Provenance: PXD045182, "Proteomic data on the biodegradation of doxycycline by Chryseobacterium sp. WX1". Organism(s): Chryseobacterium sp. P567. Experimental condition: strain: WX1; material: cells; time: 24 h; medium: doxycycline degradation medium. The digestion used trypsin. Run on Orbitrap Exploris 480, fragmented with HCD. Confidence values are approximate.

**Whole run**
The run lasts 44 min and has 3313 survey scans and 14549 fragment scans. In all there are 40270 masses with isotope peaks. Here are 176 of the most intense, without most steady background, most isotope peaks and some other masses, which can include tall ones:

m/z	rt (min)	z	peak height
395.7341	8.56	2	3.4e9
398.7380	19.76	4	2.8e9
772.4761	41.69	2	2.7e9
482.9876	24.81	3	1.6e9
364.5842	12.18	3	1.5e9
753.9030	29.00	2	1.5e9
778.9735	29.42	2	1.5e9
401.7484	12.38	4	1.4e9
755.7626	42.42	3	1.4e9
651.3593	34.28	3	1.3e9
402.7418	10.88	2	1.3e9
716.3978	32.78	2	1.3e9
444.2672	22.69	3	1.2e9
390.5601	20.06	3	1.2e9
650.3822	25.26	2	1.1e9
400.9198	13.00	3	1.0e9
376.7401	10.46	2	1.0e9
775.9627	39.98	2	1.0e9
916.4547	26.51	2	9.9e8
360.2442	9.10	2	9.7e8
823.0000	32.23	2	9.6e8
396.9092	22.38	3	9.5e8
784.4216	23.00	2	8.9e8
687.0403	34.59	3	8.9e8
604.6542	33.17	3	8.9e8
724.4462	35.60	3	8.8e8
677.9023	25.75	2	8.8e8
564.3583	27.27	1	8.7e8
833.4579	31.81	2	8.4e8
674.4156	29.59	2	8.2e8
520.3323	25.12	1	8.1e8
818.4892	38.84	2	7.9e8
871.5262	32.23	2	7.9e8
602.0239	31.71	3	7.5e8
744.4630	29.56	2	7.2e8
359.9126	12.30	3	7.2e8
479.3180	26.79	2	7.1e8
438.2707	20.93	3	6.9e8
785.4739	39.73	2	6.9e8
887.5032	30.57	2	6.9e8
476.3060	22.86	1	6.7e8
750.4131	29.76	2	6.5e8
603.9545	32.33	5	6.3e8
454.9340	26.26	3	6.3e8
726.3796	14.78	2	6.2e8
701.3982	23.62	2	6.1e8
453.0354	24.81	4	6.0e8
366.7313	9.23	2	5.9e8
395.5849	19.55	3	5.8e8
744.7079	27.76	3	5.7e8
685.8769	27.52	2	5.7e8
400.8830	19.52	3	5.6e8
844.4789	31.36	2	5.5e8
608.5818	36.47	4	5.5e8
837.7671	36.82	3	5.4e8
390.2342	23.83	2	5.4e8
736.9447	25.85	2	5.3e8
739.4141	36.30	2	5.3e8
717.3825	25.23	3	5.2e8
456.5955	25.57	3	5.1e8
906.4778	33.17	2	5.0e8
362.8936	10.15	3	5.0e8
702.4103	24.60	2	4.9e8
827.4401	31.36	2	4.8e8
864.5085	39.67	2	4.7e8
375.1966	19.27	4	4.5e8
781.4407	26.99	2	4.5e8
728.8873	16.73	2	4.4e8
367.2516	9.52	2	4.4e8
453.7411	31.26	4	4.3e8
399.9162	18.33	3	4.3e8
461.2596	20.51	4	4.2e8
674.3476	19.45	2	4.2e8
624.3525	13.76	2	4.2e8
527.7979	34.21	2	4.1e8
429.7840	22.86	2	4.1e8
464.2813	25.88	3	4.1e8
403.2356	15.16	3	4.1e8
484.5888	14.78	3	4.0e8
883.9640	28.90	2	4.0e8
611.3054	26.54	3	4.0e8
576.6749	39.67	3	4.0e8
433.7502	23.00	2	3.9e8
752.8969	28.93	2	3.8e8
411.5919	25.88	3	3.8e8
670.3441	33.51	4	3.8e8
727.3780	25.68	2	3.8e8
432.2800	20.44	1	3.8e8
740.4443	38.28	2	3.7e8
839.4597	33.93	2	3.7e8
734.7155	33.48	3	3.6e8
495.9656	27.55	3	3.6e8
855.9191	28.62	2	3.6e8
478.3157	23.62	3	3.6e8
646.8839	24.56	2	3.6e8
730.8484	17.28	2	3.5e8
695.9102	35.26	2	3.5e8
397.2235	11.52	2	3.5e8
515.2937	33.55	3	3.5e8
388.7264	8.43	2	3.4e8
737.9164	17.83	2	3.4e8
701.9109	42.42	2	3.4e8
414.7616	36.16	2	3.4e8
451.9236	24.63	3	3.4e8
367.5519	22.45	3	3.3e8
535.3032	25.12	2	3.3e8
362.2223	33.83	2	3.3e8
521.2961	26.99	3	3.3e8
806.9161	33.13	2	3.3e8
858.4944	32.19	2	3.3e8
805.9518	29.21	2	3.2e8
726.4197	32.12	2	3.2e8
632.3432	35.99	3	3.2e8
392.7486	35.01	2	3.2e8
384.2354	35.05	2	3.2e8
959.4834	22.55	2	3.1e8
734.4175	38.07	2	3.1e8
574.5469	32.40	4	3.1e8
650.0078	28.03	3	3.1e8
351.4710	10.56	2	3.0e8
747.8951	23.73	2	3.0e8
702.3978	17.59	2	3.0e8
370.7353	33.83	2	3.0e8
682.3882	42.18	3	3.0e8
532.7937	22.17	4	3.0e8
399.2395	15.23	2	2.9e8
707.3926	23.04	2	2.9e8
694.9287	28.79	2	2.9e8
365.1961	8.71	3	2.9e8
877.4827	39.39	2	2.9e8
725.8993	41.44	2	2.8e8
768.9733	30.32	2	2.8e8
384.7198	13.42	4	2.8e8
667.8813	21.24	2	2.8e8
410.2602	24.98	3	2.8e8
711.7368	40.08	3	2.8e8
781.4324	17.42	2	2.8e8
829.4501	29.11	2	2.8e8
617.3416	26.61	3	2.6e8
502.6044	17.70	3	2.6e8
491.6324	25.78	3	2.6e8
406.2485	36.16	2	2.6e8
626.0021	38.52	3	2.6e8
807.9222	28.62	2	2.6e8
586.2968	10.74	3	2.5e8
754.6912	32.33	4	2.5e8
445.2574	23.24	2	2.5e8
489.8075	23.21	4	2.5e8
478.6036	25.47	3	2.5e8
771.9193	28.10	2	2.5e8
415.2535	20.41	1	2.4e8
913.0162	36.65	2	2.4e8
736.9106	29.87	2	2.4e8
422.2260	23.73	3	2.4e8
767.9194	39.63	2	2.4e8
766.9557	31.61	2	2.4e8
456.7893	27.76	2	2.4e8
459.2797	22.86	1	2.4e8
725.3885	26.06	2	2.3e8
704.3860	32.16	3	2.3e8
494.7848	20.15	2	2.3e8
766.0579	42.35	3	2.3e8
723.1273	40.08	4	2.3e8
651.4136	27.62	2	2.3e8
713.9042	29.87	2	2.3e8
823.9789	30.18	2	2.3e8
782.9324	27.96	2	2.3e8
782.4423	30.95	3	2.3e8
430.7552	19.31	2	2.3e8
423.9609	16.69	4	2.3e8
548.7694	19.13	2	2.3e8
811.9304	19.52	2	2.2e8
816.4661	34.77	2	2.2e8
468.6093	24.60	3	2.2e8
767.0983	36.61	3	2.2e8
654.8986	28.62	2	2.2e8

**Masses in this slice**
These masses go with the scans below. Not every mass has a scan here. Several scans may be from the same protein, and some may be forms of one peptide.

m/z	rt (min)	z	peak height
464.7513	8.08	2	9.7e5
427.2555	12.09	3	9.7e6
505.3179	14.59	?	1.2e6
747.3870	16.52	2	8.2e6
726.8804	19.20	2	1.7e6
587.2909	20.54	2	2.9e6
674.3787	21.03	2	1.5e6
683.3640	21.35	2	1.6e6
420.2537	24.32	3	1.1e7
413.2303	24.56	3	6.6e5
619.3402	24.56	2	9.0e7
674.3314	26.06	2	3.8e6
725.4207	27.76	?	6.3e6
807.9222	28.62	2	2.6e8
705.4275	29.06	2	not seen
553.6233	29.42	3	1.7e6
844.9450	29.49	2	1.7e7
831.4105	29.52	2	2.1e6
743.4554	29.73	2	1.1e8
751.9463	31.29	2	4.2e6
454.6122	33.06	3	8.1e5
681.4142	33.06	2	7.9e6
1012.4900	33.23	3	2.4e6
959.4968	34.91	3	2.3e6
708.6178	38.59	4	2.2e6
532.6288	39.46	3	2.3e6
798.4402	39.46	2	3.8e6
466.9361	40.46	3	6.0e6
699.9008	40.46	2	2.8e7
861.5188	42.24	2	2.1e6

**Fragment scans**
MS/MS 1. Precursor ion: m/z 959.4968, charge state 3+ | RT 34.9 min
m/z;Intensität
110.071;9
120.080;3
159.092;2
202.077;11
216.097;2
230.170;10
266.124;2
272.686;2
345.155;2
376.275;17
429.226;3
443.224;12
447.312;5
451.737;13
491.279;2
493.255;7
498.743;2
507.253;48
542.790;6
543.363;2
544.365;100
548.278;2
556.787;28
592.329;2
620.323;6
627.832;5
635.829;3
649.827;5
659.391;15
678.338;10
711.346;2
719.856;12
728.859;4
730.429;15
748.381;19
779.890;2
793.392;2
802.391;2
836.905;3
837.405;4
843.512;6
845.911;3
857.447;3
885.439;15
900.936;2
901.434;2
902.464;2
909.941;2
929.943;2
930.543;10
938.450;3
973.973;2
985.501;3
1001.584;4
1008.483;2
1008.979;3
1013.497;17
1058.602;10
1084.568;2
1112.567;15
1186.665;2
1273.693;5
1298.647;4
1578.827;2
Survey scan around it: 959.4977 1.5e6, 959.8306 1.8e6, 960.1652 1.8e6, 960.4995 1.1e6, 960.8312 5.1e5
Interpreted peaks: 376.275 (y1), 447.312 (y2), 544.365 (y3), 272.686 (y3++), 659.391 (y4), 730.429 (y5), 843.512 (y6), 930.543 (y7), 1001.584 (y8), 1058.602 (y9), 1186.665 (y10), 1273.693 (y11), 1578.827 (y14), 491.279 (b2), 620.323 (b3), 748.381 (b4), 885.439 (b5), 443.224 (b5++), 1013.497 (b6), 507.253 (b6++), 1112.567 (b7), 556.787 (b7++), 1298.647 (b8), 649.827 (b8++), 678.338 (b9++), 728.859 (b10++), 802.391 (b11++), 845.911 (b12++), 909.941 (b13++), 938.450 (b14++), 973.973 (b15++), 498.743 (b6-NH3++), 548.278 (b7-NH3++), 719.856 (b10-H2O++), 793.392 (b11-H2O++), 836.905 (b12-H2O++), 837.405 (b12-NH3++), 900.936 (b13-H2O++), 901.434 (b13-NH3++), 929.943 (b14-NH3++), 1008.483 (b16-H2O++), 1008.979 (b16-NH3++), 592.329 (a3), 857.447 (a5), 985.501 (a6), 1084.568 (a7), 216.097 (SQ internal), 266.124 (QH internal), 345.155 (WGT internal), 110.071 (imm H), 120.080 (imm F), 159.092 (imm W), 230.170 (whole tag)
Plausible peptides:
#1 (tmt)-FNEQHQVWGTFSQGASLADPAK(tmt), 99%

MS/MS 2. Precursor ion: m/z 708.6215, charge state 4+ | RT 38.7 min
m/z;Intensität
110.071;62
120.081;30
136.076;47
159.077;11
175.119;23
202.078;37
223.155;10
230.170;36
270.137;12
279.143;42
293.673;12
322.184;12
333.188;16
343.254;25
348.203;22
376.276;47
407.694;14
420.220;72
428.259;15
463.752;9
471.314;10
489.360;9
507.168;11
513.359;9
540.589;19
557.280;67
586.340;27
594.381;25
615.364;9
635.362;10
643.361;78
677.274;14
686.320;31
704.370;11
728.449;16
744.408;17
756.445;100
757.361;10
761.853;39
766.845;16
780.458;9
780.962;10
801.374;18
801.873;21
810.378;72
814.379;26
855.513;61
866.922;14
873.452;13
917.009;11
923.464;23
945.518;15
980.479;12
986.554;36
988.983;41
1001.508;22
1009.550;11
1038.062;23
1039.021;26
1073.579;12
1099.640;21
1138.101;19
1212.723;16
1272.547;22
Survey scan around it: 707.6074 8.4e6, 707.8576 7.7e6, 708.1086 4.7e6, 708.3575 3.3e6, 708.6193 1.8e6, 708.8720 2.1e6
Interpreted peaks: 761.853 (y15++), 810.378 (y16++), 540.589 (y16+++), 866.922 (y17++), 923.464 (y18++), 988.983 (y19++), 343.254 (b1), 471.314 (b2), 586.340 (b3), 643.361 (b4), 756.445 (b5), 855.513 (b6), 986.554 (b7), 1099.640 (b8), 1212.723 (b9), 428.259 (y4-H2O), 801.374 (y16-H2O++), 801.873 (y16-NH3++), 980.479 (y19-NH3++), 615.364 (a4), 728.449 (a5), 704.370 (parent-NH3++++), 159.077 (SA internal), 348.203 (LPH internal), 110.071 (imm H), 230.170 (whole tag)
Plausible peptides:
#1 (tmt)-IQDGLVMLLPHGSEGQGAEHSSARL, 90%

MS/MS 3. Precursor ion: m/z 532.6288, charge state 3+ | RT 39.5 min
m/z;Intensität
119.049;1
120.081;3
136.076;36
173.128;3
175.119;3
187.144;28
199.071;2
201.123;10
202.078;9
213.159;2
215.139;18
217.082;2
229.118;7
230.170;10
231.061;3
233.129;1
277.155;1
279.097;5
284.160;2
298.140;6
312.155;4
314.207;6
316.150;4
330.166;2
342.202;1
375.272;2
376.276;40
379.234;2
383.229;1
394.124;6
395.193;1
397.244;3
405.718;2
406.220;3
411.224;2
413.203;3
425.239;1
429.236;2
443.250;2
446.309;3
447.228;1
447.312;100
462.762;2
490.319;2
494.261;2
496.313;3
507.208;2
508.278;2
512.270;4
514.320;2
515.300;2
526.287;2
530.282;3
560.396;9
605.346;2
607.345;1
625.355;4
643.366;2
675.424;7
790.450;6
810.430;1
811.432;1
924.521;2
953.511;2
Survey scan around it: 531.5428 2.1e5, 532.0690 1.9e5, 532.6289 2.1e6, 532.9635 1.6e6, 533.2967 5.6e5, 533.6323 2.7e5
Interpreted peaks: 376.276 (y1), 447.312 (y2), 560.396 (y3), 675.424 (y4), 790.450 (y5), 953.511 (y6), 215.139 (b2), 314.207 (b3), 443.250 (b4), 530.282 (b5), 643.366 (b6), 425.239 (b4-H2O), 512.270 (b5-H2O), 625.355 (b6-H2O), 187.144 (a2), 173.128 (SL-CO internal), 199.071 (ES-H2O internal), 201.123 (SL internal), 213.159 (LV internal), 217.082 (ES internal), 229.118 (VE internal), 231.061 (DD internal), 277.155 (LY internal), 279.097 (YD internal), 298.140 (VES-H2O internal), 312.155 (ESL-H2O internal), 316.150 (VES internal), 330.166 (ESL internal), 342.202 (LVE internal), 394.124 (YDD internal), 429.236 (LVES internal), 507.208 (LYDD internal), 136.076 (imm Y), 230.170 (whole tag)
Plausible peptides:
#1 TLVESLYDDIAK(tmt), 99%

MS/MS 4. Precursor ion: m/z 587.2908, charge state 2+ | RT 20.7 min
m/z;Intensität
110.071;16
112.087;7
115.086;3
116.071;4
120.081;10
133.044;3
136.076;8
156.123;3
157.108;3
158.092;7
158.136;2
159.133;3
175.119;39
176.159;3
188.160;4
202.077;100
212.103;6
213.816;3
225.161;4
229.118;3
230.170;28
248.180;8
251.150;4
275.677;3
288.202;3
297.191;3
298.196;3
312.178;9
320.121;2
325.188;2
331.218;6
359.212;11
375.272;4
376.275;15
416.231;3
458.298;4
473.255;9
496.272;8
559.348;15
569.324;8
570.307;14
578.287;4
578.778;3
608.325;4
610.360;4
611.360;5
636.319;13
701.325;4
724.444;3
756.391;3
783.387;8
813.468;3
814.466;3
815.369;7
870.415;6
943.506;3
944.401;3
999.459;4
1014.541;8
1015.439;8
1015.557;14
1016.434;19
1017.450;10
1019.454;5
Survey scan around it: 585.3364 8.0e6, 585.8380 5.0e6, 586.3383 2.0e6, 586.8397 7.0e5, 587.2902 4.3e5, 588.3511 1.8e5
Interpreted peaks: 175.119 (y1), 701.325 (y5), 815.369 (y6), 359.212 (b1), 473.255 (b2), 636.319 (b3), 783.387 (b4), 870.415 (b5), 999.459 (b6), 157.108 (y1-H2O), 158.092 (y1-NH3), 331.218 (a1), 608.325 (a3), 578.287 (parent-H2O++), 578.778 (parent-NH3++), 112.087 (imm R-NH3), 120.081 (imm F), 136.076 (imm Y), 230.170 (whole tag)
Plausible peptides:
#1 (tmt)-ENYFSER, 80%
#2 none of these, 20%

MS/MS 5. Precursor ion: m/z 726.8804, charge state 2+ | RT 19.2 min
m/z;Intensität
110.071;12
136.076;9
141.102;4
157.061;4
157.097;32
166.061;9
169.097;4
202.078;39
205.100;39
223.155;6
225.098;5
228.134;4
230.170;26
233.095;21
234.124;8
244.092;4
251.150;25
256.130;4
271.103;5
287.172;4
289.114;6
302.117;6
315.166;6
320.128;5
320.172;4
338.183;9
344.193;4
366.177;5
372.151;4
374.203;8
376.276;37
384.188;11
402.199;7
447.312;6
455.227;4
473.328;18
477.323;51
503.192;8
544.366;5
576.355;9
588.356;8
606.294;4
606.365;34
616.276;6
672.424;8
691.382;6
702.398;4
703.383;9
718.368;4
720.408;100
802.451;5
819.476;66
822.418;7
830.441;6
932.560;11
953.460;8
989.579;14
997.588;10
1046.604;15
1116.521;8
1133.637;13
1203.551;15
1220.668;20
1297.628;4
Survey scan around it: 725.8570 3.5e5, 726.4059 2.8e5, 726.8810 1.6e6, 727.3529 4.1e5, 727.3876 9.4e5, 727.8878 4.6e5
Interpreted peaks: 376.276 (y1), 477.323 (y2), 606.365 (y3), 720.408 (y4), 819.476 (y5), 932.560 (y6), 989.579 (y7), 1046.604 (y8), 1133.637 (y9), 1220.668 (y10), 233.095 (b2), 320.128 (b3), 588.356 (y3-H2O), 702.398 (y4-H2O), 703.383 (y4-NH3), 802.451 (y5-NH3), 302.117 (b3-H2O), 503.192 (b6-H2O), 616.276 (b7-H2O), 205.100 (a2), 718.368 (parent-NH3++), 228.134 (GGL internal), 244.092 (NE internal), 289.114 (SSGG internal), 315.166 (SGGL internal), 230.170 (whole tag)
Plausible peptides:
#1 TMSSGGLVNETK(tmt), 99%

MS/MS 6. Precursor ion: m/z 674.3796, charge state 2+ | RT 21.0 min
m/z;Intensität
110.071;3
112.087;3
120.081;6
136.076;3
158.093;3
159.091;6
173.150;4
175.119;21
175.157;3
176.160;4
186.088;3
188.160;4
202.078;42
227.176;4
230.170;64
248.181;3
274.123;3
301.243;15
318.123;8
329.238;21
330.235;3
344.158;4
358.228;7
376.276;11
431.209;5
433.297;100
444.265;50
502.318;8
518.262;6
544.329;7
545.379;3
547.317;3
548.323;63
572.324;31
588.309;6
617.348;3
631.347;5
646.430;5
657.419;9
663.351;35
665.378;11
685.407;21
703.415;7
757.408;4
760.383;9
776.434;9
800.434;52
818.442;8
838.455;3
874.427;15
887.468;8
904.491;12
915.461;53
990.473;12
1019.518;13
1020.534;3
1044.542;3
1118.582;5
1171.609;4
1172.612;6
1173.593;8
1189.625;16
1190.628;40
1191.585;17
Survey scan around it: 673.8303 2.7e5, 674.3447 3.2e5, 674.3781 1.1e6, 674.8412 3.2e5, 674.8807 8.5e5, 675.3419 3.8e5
Interpreted peaks: 376.276 (y1), 433.297 (y2), 548.323 (y3), 663.351 (y4), 776.434 (y5), 904.491 (y6), 1019.518 (y7), 329.238 (b1), 444.265 (b2), 572.324 (b3), 685.407 (b4), 800.434 (b5), 915.461 (b6), 887.468 (y6-NH3), 301.243 (a1), 544.329 (a3), 665.378 (parent-H2O++), 230.170 (whole tag)
Plausible peptides:
#1 (tmt)-VDQLN(deam)N(deam)GK(tmt), 99%

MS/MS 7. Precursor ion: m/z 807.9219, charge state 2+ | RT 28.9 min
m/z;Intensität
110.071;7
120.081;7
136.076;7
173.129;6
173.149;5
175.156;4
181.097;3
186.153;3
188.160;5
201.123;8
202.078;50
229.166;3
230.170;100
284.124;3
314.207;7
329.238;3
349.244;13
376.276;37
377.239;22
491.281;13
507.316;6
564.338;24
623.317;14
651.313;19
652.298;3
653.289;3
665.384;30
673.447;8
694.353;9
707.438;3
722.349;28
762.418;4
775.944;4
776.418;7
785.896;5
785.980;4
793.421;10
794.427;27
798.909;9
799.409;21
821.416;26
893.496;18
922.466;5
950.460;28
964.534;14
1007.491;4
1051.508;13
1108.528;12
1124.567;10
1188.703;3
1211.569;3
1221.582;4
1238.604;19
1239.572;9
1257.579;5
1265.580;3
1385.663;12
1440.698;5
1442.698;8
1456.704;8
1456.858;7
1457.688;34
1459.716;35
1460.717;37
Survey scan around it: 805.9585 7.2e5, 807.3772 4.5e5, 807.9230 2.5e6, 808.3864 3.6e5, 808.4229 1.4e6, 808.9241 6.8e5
Interpreted peaks: 376.276 (y1), 507.316 (y2), 564.338 (y3), 665.384 (y4), 794.427 (y5), 893.496 (y6), 964.534 (y7), 1124.567 (y8), 1238.604 (y9), 377.239 (b1), 491.281 (b2), 651.313 (b3), 722.349 (b4), 821.416 (b5), 950.460 (b6), 1051.508 (b7), 1108.528 (b8), 1239.572 (b9), 776.418 (y5-H2O), 349.244 (a1), 623.317 (a3), 694.353 (a4), 793.421 (a5), 922.466 (a6), 1211.569 (a9), 799.409 (parent-NH3++), 120.081 (imm F), 230.170 (whole tag)
Plausible peptides:
#1 (tmt)-FNC(cam)AVETGMK(tmt), 99%

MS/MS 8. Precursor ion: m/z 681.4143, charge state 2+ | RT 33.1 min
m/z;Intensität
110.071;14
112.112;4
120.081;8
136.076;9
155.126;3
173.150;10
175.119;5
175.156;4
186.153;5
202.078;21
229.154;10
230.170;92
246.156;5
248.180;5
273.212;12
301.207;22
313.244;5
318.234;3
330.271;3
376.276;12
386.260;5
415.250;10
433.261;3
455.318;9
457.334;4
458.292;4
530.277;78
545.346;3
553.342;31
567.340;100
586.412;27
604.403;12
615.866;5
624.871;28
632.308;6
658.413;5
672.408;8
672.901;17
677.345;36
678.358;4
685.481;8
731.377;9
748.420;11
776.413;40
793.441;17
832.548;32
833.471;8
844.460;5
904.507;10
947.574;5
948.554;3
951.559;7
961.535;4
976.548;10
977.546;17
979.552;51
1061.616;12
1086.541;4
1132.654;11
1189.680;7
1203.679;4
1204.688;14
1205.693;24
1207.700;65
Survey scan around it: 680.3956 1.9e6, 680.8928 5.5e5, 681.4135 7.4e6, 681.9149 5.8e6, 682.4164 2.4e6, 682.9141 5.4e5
Interpreted peaks: 229.154 (y2), 586.412 (y3), 685.481 (y4), 832.548 (y5), 947.574 (y6), 1061.616 (y7), 301.207 (b1), 415.250 (b2), 530.277 (b3), 677.345 (b4), 776.413 (b5), 567.340 (b6++), 615.866 (b7++), 273.212 (a1), 748.420 (a5), 672.408 (parent-H2O++), 672.901 (parent-NH3++), 455.318 (K(tmt)P internal), 457.334 (VK(tmt) internal), 604.403 (FVK(tmt) internal), 120.081 (imm F), 230.170 (whole tag)
Plausible peptides:
#1 (tmt)-ANDFVK(tmt)PL, 99%

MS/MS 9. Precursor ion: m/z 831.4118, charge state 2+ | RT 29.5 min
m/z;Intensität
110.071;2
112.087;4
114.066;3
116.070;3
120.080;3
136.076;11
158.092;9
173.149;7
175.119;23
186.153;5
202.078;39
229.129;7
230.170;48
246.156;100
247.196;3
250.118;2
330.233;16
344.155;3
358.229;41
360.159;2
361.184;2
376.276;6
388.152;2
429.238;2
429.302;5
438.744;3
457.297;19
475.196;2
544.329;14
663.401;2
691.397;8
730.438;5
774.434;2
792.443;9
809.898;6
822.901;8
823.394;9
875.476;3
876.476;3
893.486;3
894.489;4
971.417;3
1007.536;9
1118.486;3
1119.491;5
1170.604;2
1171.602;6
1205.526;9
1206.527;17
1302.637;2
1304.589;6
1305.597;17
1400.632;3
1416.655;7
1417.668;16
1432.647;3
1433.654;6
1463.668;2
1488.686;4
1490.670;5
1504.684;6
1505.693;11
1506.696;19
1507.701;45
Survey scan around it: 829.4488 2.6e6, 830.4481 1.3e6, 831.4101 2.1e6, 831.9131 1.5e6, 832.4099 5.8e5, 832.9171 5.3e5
Interpreted peaks: 175.119 (y1), 246.156 (y2), 361.184 (y3), 971.417 (y8), 1118.486 (y9), 1205.526 (y10), 1304.589 (y11), 358.229 (b1), 457.297 (b2), 544.329 (b3), 691.397 (b4), 792.443 (b5), 893.486 (b6), 1007.536 (b7), 1170.604 (b8), 1416.655 (b10), 158.092 (y1-NH3), 229.129 (y2-NH3), 344.155 (y3-NH3), 475.196 (y4-NH3), 774.434 (b5-H2O), 875.476 (b6-H2O), 876.476 (b6-NH3), 330.233 (a1), 429.302 (a2), 663.401 (a4), 822.901 (parent-NH3++), 112.087 (imm R-NH3), 120.080 (imm F), 136.076 (imm Y), 230.170 (whole tag), 894.489 (b6 13C)
Plausible peptides:
#1 (tmt)-QVSFTTNYMDAR, 99%

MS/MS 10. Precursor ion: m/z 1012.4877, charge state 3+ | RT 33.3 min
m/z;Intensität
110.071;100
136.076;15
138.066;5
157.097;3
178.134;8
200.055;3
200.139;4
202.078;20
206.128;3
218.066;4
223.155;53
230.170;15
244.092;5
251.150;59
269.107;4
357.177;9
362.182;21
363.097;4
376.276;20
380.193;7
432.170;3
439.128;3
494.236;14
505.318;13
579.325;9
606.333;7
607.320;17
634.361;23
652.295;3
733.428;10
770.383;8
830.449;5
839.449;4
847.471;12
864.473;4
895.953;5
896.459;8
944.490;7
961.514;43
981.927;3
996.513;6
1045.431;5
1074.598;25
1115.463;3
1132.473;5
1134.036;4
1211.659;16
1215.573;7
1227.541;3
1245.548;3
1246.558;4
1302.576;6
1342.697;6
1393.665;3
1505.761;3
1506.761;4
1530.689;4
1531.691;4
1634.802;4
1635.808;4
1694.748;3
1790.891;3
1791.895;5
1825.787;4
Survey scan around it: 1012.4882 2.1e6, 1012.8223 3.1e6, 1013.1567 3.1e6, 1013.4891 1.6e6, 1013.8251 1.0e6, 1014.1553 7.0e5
Interpreted peaks: 376.276 (y1), 505.318 (y2), 634.361 (y3), 733.428 (y4), 847.471 (y5), 961.514 (y6), 1074.598 (y7), 1211.659 (y8), 606.333 (y8++), 1342.697 (y9), 1505.761 (y10), 1634.802 (y11), 1790.891 (y13), 895.953 (y13++), 251.150 (b2), 380.193 (b3), 494.236 (b4), 607.320 (b5), 770.383 (b6), 1045.431 (b8), 1132.473 (b9), 1245.548 (b10), 1302.576 (b11), 1530.689 (b13), 830.449 (y5-NH3), 944.490 (y6-NH3), 362.182 (b3-H2O), 1227.541 (b10-H2O), 223.155 (a2), 579.325 (a5), 157.097 (GV internal), 244.092 (EN internal), 269.107 (MH internal), 357.177 (LEN internal), 363.097 (C(cam)DS internal), 432.170 (YMH internal), 439.128 (YC(cam)D internal), 110.071 (imm H), 136.076 (imm Y), 230.170 (whole tag), 896.459 (y13++ 13C), 1246.558 (b10 13C), 1506.761 (y10 13C), 1531.691 (b13 13C), 1635.808 (y11 13C), 1791.895 (y13 13C)
Plausible peptides:
#1 HLENIYC(cam)DSIGVEYMHINNVEEK(tmt), 99%

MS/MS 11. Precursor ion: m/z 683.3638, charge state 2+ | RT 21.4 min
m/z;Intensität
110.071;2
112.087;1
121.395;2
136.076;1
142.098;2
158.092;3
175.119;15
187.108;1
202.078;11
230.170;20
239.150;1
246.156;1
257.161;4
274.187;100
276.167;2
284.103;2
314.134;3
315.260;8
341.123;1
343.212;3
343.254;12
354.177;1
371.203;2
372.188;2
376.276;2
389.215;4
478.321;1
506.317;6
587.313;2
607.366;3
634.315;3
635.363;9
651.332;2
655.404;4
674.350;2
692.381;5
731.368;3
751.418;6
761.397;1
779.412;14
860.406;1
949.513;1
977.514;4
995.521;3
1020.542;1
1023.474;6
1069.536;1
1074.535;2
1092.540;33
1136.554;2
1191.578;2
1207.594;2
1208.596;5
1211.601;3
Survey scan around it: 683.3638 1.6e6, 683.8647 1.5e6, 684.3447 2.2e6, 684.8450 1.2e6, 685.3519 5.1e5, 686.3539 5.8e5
Interpreted peaks: 175.119 (y1), 274.187 (y2), 389.215 (y3), 587.313 (y5), 674.350 (y6), 731.368 (y7), 860.406 (y8), 1023.474 (y9), 343.254 (b1), 506.317 (b2), 635.363 (b3), 692.381 (b4), 779.412 (b5), 977.514 (b7), 1092.540 (b8), 158.092 (y1-NH3), 257.161 (y2-NH3), 371.203 (y3-H2O), 372.188 (y3-NH3), 761.397 (b5-H2O), 1074.535 (b8-H2O), 315.260 (a1), 478.321 (a2), 607.366 (a3), 751.418 (a5), 949.513 (a7), 314.134 (PTN(deam) internal), 112.087 (imm R-NH3), 136.076 (imm Y), 230.170 (whole tag)
Plausible peptides:
#1 (tmt)-IYEGSPTN(deam)VR, 99%

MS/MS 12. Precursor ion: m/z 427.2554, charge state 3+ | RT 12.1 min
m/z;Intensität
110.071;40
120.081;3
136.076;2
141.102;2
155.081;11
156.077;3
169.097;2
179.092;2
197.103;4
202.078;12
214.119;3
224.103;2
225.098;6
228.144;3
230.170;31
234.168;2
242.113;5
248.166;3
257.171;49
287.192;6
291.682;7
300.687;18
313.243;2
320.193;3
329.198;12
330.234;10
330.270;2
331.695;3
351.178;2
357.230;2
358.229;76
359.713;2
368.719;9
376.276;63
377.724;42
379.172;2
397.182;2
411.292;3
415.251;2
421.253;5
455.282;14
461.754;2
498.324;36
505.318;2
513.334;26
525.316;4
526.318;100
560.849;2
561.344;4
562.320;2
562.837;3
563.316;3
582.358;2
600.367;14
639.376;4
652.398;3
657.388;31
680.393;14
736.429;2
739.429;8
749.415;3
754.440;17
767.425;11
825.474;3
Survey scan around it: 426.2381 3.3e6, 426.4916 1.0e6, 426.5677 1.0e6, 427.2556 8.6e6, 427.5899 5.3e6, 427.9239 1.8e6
Interpreted peaks: 376.276 (y1), 513.334 (y2), 257.171 (y2++), 600.367 (y3), 300.687 (y3++), 657.388 (y4), 329.198 (y4++), 754.440 (y5), 377.724 (y5++), 825.474 (y6), 287.192 (b1), 358.229 (b2), 455.282 (b3), 526.318 (b4), 680.393 (b6), 767.425 (b7), 582.358 (y3-H2O), 291.682 (y3-H2O++), 639.376 (y4-H2O), 320.193 (y4-H2O++), 736.429 (y5-H2O), 368.719 (y5-H2O++), 749.415 (b7-H2O), 330.234 (a2), 498.324 (a4), 652.398 (a6), 739.429 (a7), 421.253 (parent-H2O+++), 141.102 (AP-CO internal), 155.081 (PG internal), 169.097 (AP internal), 197.103 (SH-CO internal), 224.103 (PGS-H2O internal), 225.098 (SH internal), 242.113 (PGS internal), 379.172 (PGSH internal), 110.071 (imm H), 230.170 (whole tag)
Plausible peptides:
#1 (tmt)-GAPAPGSHK(tmt), 99%

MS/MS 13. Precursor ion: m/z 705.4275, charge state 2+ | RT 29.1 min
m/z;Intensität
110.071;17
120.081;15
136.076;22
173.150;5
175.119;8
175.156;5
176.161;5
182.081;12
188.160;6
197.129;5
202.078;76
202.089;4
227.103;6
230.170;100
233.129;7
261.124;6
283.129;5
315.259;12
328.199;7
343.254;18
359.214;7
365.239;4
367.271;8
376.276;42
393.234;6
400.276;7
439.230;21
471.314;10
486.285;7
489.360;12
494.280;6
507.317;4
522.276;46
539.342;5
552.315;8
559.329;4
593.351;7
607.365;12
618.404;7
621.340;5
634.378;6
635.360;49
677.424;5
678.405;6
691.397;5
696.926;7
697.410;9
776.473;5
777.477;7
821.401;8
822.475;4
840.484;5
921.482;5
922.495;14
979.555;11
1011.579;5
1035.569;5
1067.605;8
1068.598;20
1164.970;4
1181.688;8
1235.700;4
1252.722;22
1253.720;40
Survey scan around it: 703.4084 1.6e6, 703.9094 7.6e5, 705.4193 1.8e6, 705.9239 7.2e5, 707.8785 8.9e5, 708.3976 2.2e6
Interpreted peaks: 376.276 (y1), 489.360 (y2), 618.404 (y3), 776.473 (y5), 343.254 (b1), 400.276 (b2), 471.314 (b3), 634.378 (b4), 691.397 (b5), 921.482 (b7), 315.259 (a1), 136.076 (imm Y), 230.170 (whole tag)
Plausible peptides:
#1 (tmt)-IGAYGTEIK(tmt), 90%

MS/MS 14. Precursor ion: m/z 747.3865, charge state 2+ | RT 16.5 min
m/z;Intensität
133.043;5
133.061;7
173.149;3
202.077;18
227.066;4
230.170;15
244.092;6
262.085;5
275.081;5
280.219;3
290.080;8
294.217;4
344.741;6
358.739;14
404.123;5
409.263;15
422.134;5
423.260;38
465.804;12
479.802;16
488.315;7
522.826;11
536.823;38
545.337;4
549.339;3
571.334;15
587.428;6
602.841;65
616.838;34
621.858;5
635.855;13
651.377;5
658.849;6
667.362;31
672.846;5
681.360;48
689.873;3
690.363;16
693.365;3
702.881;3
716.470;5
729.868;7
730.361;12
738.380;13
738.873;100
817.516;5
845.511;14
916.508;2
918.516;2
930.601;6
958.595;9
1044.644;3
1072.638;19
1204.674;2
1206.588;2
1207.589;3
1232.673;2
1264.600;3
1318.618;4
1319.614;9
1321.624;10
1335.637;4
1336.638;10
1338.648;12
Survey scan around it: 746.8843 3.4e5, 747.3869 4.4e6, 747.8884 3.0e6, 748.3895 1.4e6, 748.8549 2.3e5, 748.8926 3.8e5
Interpreted peaks: 133.061 (y1), 422.134 (y3), 587.428 (b1), 716.470 (b2), 845.511 (b3), 958.595 (b4), 479.802 (b4++), 1072.638 (b5), 536.823 (b5++), 1232.673 (b6), 616.838 (b6++), 681.360 (b7++), 244.092 (y2-H2O), 404.123 (y3-H2O), 672.846 (b7-NH3++), 817.516 (a3), 930.601 (a4), 1044.644 (a5), 1204.674 (a6), 738.380 (parent-H2O++), 738.873 (parent-NH3++), 262.085 (C(cam)E-CO internal), 275.081 (NC(cam) internal), 290.080 (C(cam)E internal), 133.043 (imm C(cam)), 230.170 (whole tag)
Plausible peptides:
#1 (tmt)-K(tmt)EELNC(cam)EN, 99%

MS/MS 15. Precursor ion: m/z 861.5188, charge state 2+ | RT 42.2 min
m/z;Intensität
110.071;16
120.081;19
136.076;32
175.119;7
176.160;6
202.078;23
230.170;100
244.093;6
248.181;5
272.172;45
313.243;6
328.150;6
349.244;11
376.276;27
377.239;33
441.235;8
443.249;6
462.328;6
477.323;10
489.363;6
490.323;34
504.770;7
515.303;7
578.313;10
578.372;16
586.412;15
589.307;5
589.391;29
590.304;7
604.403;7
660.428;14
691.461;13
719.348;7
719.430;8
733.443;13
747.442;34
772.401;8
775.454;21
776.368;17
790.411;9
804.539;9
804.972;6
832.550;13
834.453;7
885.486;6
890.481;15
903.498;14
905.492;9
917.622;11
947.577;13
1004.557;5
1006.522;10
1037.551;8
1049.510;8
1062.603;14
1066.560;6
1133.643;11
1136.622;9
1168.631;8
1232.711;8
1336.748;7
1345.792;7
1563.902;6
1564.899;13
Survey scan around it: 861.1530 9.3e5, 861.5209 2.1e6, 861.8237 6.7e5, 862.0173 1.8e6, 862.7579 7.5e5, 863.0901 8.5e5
Relative to scan 8, this peptide measures about 360.21 Da heavier. Recurring here: scan 8's y3, y5 and y6. Shifted by that mass, divided by the ion's charge: that scan's b2 to 775.454 (b5 here), b3 to 890.481 (b6 here), b4 to 1037.551 (b7 here), b5 to 1136.622 (b8 here), b6++ to 747.442 (b9++ here).
Interpreted peaks: 586.412 (y3), 832.550 (y5), 947.577 (y6), 1062.603 (y7), 1133.643 (y8), 1232.711 (y9), 1345.792 (y10), 377.239 (b1), 490.323 (b2), 589.391 (b3), 660.428 (b4), 775.454 (b5), 890.481 (b6), 1037.551 (b7), 1136.622 (b8), 747.442 (b9++), 349.244 (a1), 462.328 (a2), 604.403 (FVK(tmt) internal), 719.430 (DFVK(tmt) internal), 120.081 (imm F), 230.170 (whole tag)
Plausible peptides:
#1 (tmt)-FIVAN(deam)DFVK(tmt)PL, 99%

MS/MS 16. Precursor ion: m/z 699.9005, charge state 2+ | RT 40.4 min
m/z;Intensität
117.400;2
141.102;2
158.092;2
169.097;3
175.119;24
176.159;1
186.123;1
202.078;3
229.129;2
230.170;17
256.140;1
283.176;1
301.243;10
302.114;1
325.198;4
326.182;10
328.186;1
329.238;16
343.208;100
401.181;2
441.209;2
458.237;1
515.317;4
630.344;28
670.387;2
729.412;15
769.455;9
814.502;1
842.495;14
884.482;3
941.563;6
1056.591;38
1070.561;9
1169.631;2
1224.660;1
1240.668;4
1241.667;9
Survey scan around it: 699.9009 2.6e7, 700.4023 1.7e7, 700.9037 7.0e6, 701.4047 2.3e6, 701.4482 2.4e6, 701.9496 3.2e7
Interpreted peaks: 175.119 (y1), 343.208 (y3), 458.237 (y4), 670.387 (y6), 769.455 (y7), 884.482 (y8), 1070.561 (y9), 329.238 (b1), 515.317 (b2), 630.344 (b3), 729.412 (b4), 842.495 (b5), 941.563 (b6), 1056.591 (b7), 158.092 (y1-NH3), 229.129 (y2-NH3), 325.198 (y3-H2O), 326.182 (y3-NH3), 441.209 (y4-NH3), 301.243 (a1), 814.502 (a5), 141.102 (PA-CO internal), 169.097 (PA internal), 302.114 (WD internal), 328.186 (DVL internal), 401.181 (WDV internal), 230.170 (whole tag)
Plausible peptides:
#1 (tmt)-VWDVLVDPAR, 99%

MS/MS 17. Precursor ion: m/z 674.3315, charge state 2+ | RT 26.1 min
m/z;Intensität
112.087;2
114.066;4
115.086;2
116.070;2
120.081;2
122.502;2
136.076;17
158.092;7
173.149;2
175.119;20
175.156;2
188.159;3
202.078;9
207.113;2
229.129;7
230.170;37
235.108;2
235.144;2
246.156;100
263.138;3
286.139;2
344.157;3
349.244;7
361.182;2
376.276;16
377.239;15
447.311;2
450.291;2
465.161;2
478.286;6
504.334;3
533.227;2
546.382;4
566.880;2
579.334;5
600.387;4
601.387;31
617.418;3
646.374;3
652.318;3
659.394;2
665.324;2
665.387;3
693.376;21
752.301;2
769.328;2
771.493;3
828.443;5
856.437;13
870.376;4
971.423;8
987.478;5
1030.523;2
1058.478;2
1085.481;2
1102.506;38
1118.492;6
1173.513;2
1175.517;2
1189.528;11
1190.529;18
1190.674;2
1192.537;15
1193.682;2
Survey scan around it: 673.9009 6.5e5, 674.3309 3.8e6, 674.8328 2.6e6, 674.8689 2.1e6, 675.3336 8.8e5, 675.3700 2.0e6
Compared with scan 9, this peptide measures about 314.16 Da lighter. Recurring here: that scan's y1, y2, y3 and y8. Moved by the same mass: scan 9's b4 to 377.239 (b1 here), b5 to 478.286 (b2 here), b6 to 579.334 (b3 here), b7 to 693.376 (b4 here), b8 to 856.437 (b5 here).
Interpreted peaks: 175.119 (y1), 246.156 (y2), 361.182 (y3), 769.328 (y6), 870.376 (y7), 971.423 (y8), 377.239 (b1), 478.286 (b2), 579.334 (b3), 693.376 (b4), 856.437 (b5), 987.478 (b6), 1102.506 (b7), 158.092 (y1-NH3), 229.129 (y2-NH3), 344.157 (y3-NH3), 752.301 (y6-NH3), 1085.481 (b7-NH3), 349.244 (a1), 450.291 (a2), 828.443 (a5), 665.324 (parent-H2O++), 112.087 (imm R-NH3), 120.081 (imm F), 136.076 (imm Y), 230.170 (whole tag)
Plausible peptides:
#1 (tmt)-FTTNYMDAR, 99%

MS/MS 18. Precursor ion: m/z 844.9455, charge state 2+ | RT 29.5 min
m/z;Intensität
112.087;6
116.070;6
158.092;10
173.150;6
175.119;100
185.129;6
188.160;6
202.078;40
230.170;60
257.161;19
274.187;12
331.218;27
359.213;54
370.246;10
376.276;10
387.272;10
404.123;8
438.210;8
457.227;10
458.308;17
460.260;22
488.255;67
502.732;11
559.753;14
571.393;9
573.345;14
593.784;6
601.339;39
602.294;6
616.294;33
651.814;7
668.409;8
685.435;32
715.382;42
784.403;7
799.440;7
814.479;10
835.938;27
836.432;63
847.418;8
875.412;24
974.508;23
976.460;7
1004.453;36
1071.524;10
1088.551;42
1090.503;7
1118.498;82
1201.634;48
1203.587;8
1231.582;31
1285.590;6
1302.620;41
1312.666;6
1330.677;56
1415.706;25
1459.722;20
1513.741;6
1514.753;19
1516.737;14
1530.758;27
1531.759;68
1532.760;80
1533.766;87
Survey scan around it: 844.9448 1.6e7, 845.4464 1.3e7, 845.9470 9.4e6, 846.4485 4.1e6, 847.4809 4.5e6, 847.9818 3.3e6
Interpreted peaks: 175.119 (y1), 274.187 (y2), 387.272 (y3), 458.308 (y4), 571.393 (y5), 685.435 (y6), 814.479 (y7), 974.508 (y8), 1088.551 (y9), 1201.634 (y10), 1330.677 (y11), 359.213 (b1), 488.255 (b2), 601.339 (b3), 715.382 (b4), 875.412 (b5), 1004.453 (b6), 1118.498 (b7), 1231.582 (b8), 1302.620 (b9), 1415.706 (b10), 158.092 (y1-NH3), 257.161 (y2-NH3), 370.246 (y3-NH3), 668.409 (y6-NH3), 1071.524 (y9-NH3), 1312.666 (y11-H2O), 1285.590 (b9-NH3), 331.218 (a1), 460.260 (a2), 573.345 (a3), 847.418 (a5), 976.460 (a6), 1090.503 (a7), 1203.587 (a8), 835.938 (parent-H2O++), 836.432 (parent-NH3++), 185.129 (IA internal), 404.123 (NC(cam)E internal), 112.087 (imm R-NH3), 230.170 (whole tag)
Plausible peptides:
#1 (tmt)-EELNC(cam)ENIALVR, 99%

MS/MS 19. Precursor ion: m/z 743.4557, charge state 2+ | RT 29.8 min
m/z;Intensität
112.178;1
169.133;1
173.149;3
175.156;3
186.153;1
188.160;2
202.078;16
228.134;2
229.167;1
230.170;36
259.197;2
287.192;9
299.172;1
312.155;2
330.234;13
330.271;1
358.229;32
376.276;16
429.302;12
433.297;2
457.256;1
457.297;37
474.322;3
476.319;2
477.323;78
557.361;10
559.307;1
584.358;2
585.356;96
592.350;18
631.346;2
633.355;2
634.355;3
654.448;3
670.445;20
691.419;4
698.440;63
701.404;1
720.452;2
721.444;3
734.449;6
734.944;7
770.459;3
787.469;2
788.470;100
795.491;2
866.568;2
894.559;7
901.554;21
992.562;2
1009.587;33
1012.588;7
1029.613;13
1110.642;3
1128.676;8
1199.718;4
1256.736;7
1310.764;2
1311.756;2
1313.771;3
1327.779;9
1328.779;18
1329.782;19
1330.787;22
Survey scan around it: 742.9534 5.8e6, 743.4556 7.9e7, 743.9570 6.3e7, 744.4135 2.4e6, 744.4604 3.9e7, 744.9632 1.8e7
Interpreted peaks: 376.276 (y1), 477.323 (y2), 592.350 (y3), 691.419 (y4), 788.470 (y5), 901.554 (y6), 1029.613 (y7), 1128.676 (y8), 1199.718 (y9), 287.192 (b1), 358.229 (b2), 457.297 (b3), 585.356 (b4), 698.440 (b5), 795.491 (b6), 894.559 (b7), 1009.587 (b8), 1110.642 (b9), 770.459 (y5-H2O), 1012.588 (y7-NH3), 992.562 (b8-NH3), 259.197 (a1), 330.234 (a2), 429.302 (a3), 557.361 (a4), 670.445 (a5), 866.568 (a7), 734.449 (parent-H2O++), 734.944 (parent-NH3++), 228.134 (VQ internal), 299.172 (AVQ internal), 312.155 (PVD internal), 230.170 (whole tag)
Plausible peptides:
#1 (tmt)-GAVQLPVDTK(tmt), 99%

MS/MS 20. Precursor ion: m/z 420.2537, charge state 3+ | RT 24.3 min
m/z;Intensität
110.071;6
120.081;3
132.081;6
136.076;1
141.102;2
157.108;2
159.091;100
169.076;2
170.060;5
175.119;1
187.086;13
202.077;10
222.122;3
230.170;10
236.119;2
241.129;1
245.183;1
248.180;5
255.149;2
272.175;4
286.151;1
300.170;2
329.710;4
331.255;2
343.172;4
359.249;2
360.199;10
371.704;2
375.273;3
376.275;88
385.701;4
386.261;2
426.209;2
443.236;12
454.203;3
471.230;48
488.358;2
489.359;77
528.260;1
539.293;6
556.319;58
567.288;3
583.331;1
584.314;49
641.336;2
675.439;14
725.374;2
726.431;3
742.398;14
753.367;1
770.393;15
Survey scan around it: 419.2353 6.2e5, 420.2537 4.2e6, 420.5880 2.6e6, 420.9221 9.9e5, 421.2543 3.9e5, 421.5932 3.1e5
Interpreted peaks: 376.275 (y1), 489.359 (y2), 245.183 (y2++), 675.439 (y3), 286.151 (b2), 343.172 (b3), 471.230 (b4), 236.119 (b4++), 584.314 (b5), 770.393 (b6), 385.701 (b6++), 359.249 (y1-NH3), 329.710 (y3-NH3++), 454.203 (b4-NH3), 567.288 (b5-NH3), 753.367 (b6-NH3), 443.236 (a4), 556.319 (a5), 742.398 (a6), 272.175 (LW-CO internal), 300.170 (LW internal), 159.091 (imm W), 230.170 (whole tag)
Plausible peptides:
#1 REGQLWIK(tmt), 99%

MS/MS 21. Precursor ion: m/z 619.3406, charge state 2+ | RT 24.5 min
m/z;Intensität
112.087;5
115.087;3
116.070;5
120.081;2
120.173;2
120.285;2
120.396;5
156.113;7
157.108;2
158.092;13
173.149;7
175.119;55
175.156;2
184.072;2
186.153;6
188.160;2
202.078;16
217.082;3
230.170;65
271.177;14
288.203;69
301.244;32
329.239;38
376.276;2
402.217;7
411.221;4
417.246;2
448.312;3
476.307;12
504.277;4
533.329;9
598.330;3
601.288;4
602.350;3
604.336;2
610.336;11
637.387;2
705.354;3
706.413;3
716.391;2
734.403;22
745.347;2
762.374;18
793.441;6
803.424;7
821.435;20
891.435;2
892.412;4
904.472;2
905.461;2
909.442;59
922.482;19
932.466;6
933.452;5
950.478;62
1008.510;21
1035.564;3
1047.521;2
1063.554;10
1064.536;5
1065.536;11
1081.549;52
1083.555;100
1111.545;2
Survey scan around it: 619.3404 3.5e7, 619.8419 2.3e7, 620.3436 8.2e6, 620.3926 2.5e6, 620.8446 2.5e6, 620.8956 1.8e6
Interpreted peaks: 175.119 (y1), 288.203 (y2), 417.246 (y3), 504.277 (y4), 705.354 (y6), 762.374 (y7), 909.442 (y8), 329.239 (b1), 476.307 (b2), 533.329 (b3), 734.403 (b5), 821.435 (b6), 950.478 (b7), 1063.554 (b8), 157.108 (y1-H2O), 158.092 (y1-NH3), 271.177 (y2-NH3), 601.288 (y5-NH3), 745.347 (y7-NH3), 891.435 (y8-H2O), 892.412 (y8-NH3), 602.350 (b4-H2O), 716.391 (b5-H2O), 803.424 (b6-H2O), 932.466 (b7-H2O), 933.452 (b7-NH3), 301.244 (a1), 448.312 (a2), 706.413 (a5), 793.441 (a6), 922.482 (a7), 1035.564 (a8), 610.336 (parent-H2O++), 217.082 (SE internal), 112.087 (imm R-NH3), 120.081 (imm F), 230.170 (whole tag)
Plausible peptides:
#1 (tmt)-VFGSNSELR, 99%

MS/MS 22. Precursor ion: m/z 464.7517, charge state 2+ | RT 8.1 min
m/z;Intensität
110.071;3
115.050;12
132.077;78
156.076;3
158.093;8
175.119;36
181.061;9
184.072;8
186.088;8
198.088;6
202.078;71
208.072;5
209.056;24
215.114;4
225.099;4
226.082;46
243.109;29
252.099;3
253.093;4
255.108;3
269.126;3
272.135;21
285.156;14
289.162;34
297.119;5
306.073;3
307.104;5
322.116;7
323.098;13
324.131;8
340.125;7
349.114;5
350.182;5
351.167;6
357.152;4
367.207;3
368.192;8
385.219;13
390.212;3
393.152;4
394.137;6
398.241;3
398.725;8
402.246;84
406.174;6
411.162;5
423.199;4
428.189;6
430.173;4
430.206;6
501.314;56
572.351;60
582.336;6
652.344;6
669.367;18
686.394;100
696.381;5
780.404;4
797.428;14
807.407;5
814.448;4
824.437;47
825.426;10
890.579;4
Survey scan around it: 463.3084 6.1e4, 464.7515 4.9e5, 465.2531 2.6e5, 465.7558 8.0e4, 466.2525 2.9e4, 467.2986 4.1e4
Interpreted peaks: 175.119 (y1), 289.162 (y2), 402.246 (y3), 501.314 (y4), 572.351 (y5), 686.394 (y6), 814.448 (y7), 243.109 (b2), 357.152 (b3), 428.189 (b4), 158.093 (y1-NH3), 272.135 (y2-NH3), 385.219 (y3-NH3), 669.367 (y6-NH3), 797.428 (y7-NH3), 225.099 (b2-H2O), 226.082 (b2-NH3), 340.125 (b3-NH3), 411.162 (b4-NH3), 215.114 (a2), 186.088 (NA internal), 285.156 (NAV internal), 398.241 (NAVI internal)
Plausible peptides:
#1 NQNAVINR, 99%

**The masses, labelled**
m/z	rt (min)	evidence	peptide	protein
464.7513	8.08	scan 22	NQNAVINR	oxoglutarate dehydrogenase (succinyl-transferring) (A0A411DKZ5)
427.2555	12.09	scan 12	(tmt)-GAPAPGSHK(tmt)	oxoglutarate dehydrogenase (succinyl-transferring) (A0A411DKZ5)
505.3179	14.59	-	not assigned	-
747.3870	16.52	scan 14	(tmt)-K(tmt)EELNC(cam)EN	oxoglutarate dehydrogenase (succinyl-transferring) (A0A411DKZ5)
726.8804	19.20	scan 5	TMSSGGLVNETK(tmt)	TonB-dependent receptor (A0A411DM63)
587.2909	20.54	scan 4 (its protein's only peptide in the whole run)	(tmt)-ENYFSER (uncertain)	Trehalase (A0A411DK96), if the peptide is right (rests on one peptide)
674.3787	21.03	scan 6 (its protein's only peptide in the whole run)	(tmt)-VDQLN(deam)N(deam)GK(tmt)	Nucleotide sugar dehydrogenase (A0A411DJQ3) (rests on one peptide)
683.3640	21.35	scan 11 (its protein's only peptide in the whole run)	(tmt)-IYEGSPTN(deam)VR	TerD family protein (A0A411DPV6) (rests on one peptide)
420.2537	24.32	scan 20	REGQLWIK(tmt)	rplP
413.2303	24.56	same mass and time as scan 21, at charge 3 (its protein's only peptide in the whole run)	(tmt)-VFGSNSELR	katG (rests on one peptide)
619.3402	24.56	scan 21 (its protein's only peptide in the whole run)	(tmt)-VFGSNSELR	katG (rests on one peptide)
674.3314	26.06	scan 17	(tmt)-FTTNYMDAR	oxoglutarate dehydrogenase (succinyl-transferring) (A0A411DKZ5)
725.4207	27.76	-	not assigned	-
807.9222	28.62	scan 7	(tmt)-FNC(cam)AVETGMK(tmt)	oxoglutarate dehydrogenase (succinyl-transferring) (A0A411DKZ5)
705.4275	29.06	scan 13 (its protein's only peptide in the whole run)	(tmt)-IGAYGTEIK(tmt)	murB (rests on one peptide)
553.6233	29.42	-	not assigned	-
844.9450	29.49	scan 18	(tmt)-EELNC(cam)ENIALVR	oxoglutarate dehydrogenase (succinyl-transferring) (A0A411DKZ5)
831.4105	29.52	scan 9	(tmt)-QVSFTTNYMDAR	oxoglutarate dehydrogenase (succinyl-transferring) (A0A411DKZ5)
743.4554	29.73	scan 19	(tmt)-GAVQLPVDTK(tmt)	a variant or close relative of oxoglutarate dehydrogenase (succinyl-transferring) (A0A411DKZ5)
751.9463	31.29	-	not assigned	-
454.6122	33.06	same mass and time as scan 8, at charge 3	(tmt)-ANDFVK(tmt)PL	rplP
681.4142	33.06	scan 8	(tmt)-ANDFVK(tmt)PL	rplP
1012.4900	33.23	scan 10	HLENIYC(cam)DSIGVEYMHINNVEEK(tmt)	oxoglutarate dehydrogenase (succinyl-transferring) (A0A411DKZ5)
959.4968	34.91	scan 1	(tmt)-FNEQHQVWGTFSQGASLADPAK(tmt)	TonB-dependent receptor (A0A411DM63)
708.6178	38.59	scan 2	(tmt)-IQDGLVMLLPHGSEGQGAEHSSARL	oxoglutarate dehydrogenase (succinyl-transferring) (A0A411DKZ5)
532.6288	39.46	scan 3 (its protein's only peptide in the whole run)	TLVESLYDDIAK(tmt)	TonB-dependent receptor (A0A411DQR5) (rests on one peptide)
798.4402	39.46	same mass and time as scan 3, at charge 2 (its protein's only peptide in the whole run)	TLVESLYDDIAK(tmt)	TonB-dependent receptor (A0A411DQR5) (rests on one peptide)
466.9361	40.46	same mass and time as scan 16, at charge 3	(tmt)-VWDVLVDPAR	queA
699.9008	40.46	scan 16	(tmt)-VWDVLVDPAR	queA
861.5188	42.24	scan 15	(tmt)-FIVAN(deam)DFVK(tmt)PL	rplP

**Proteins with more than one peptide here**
- Scans 1 and 5: 2 peptides of TonB-dependent receptor (EU348_09340, A0A411DM63, Chryseobacterium indologenes). These scans cover residues 392-403 and 489-510 of its 736 residues.
- Scans 2, 7, 9, 10, 12, 14, 17, 18, 19 and 22: 10 peptides of oxoglutarate dehydrogenase (succinyl-transferring) (EU348_07545, A0A411DKZ5, Chryseobacterium indologenes) or of its close relatives.
- Scans 8, 15 and 20: 3 peptides of Large ribosomal subunit protein uL16 (rplP, A0A411DNG4, Chryseobacterium indologenes). These scans cover residues 60-67 and 131-141 of its 141 residues.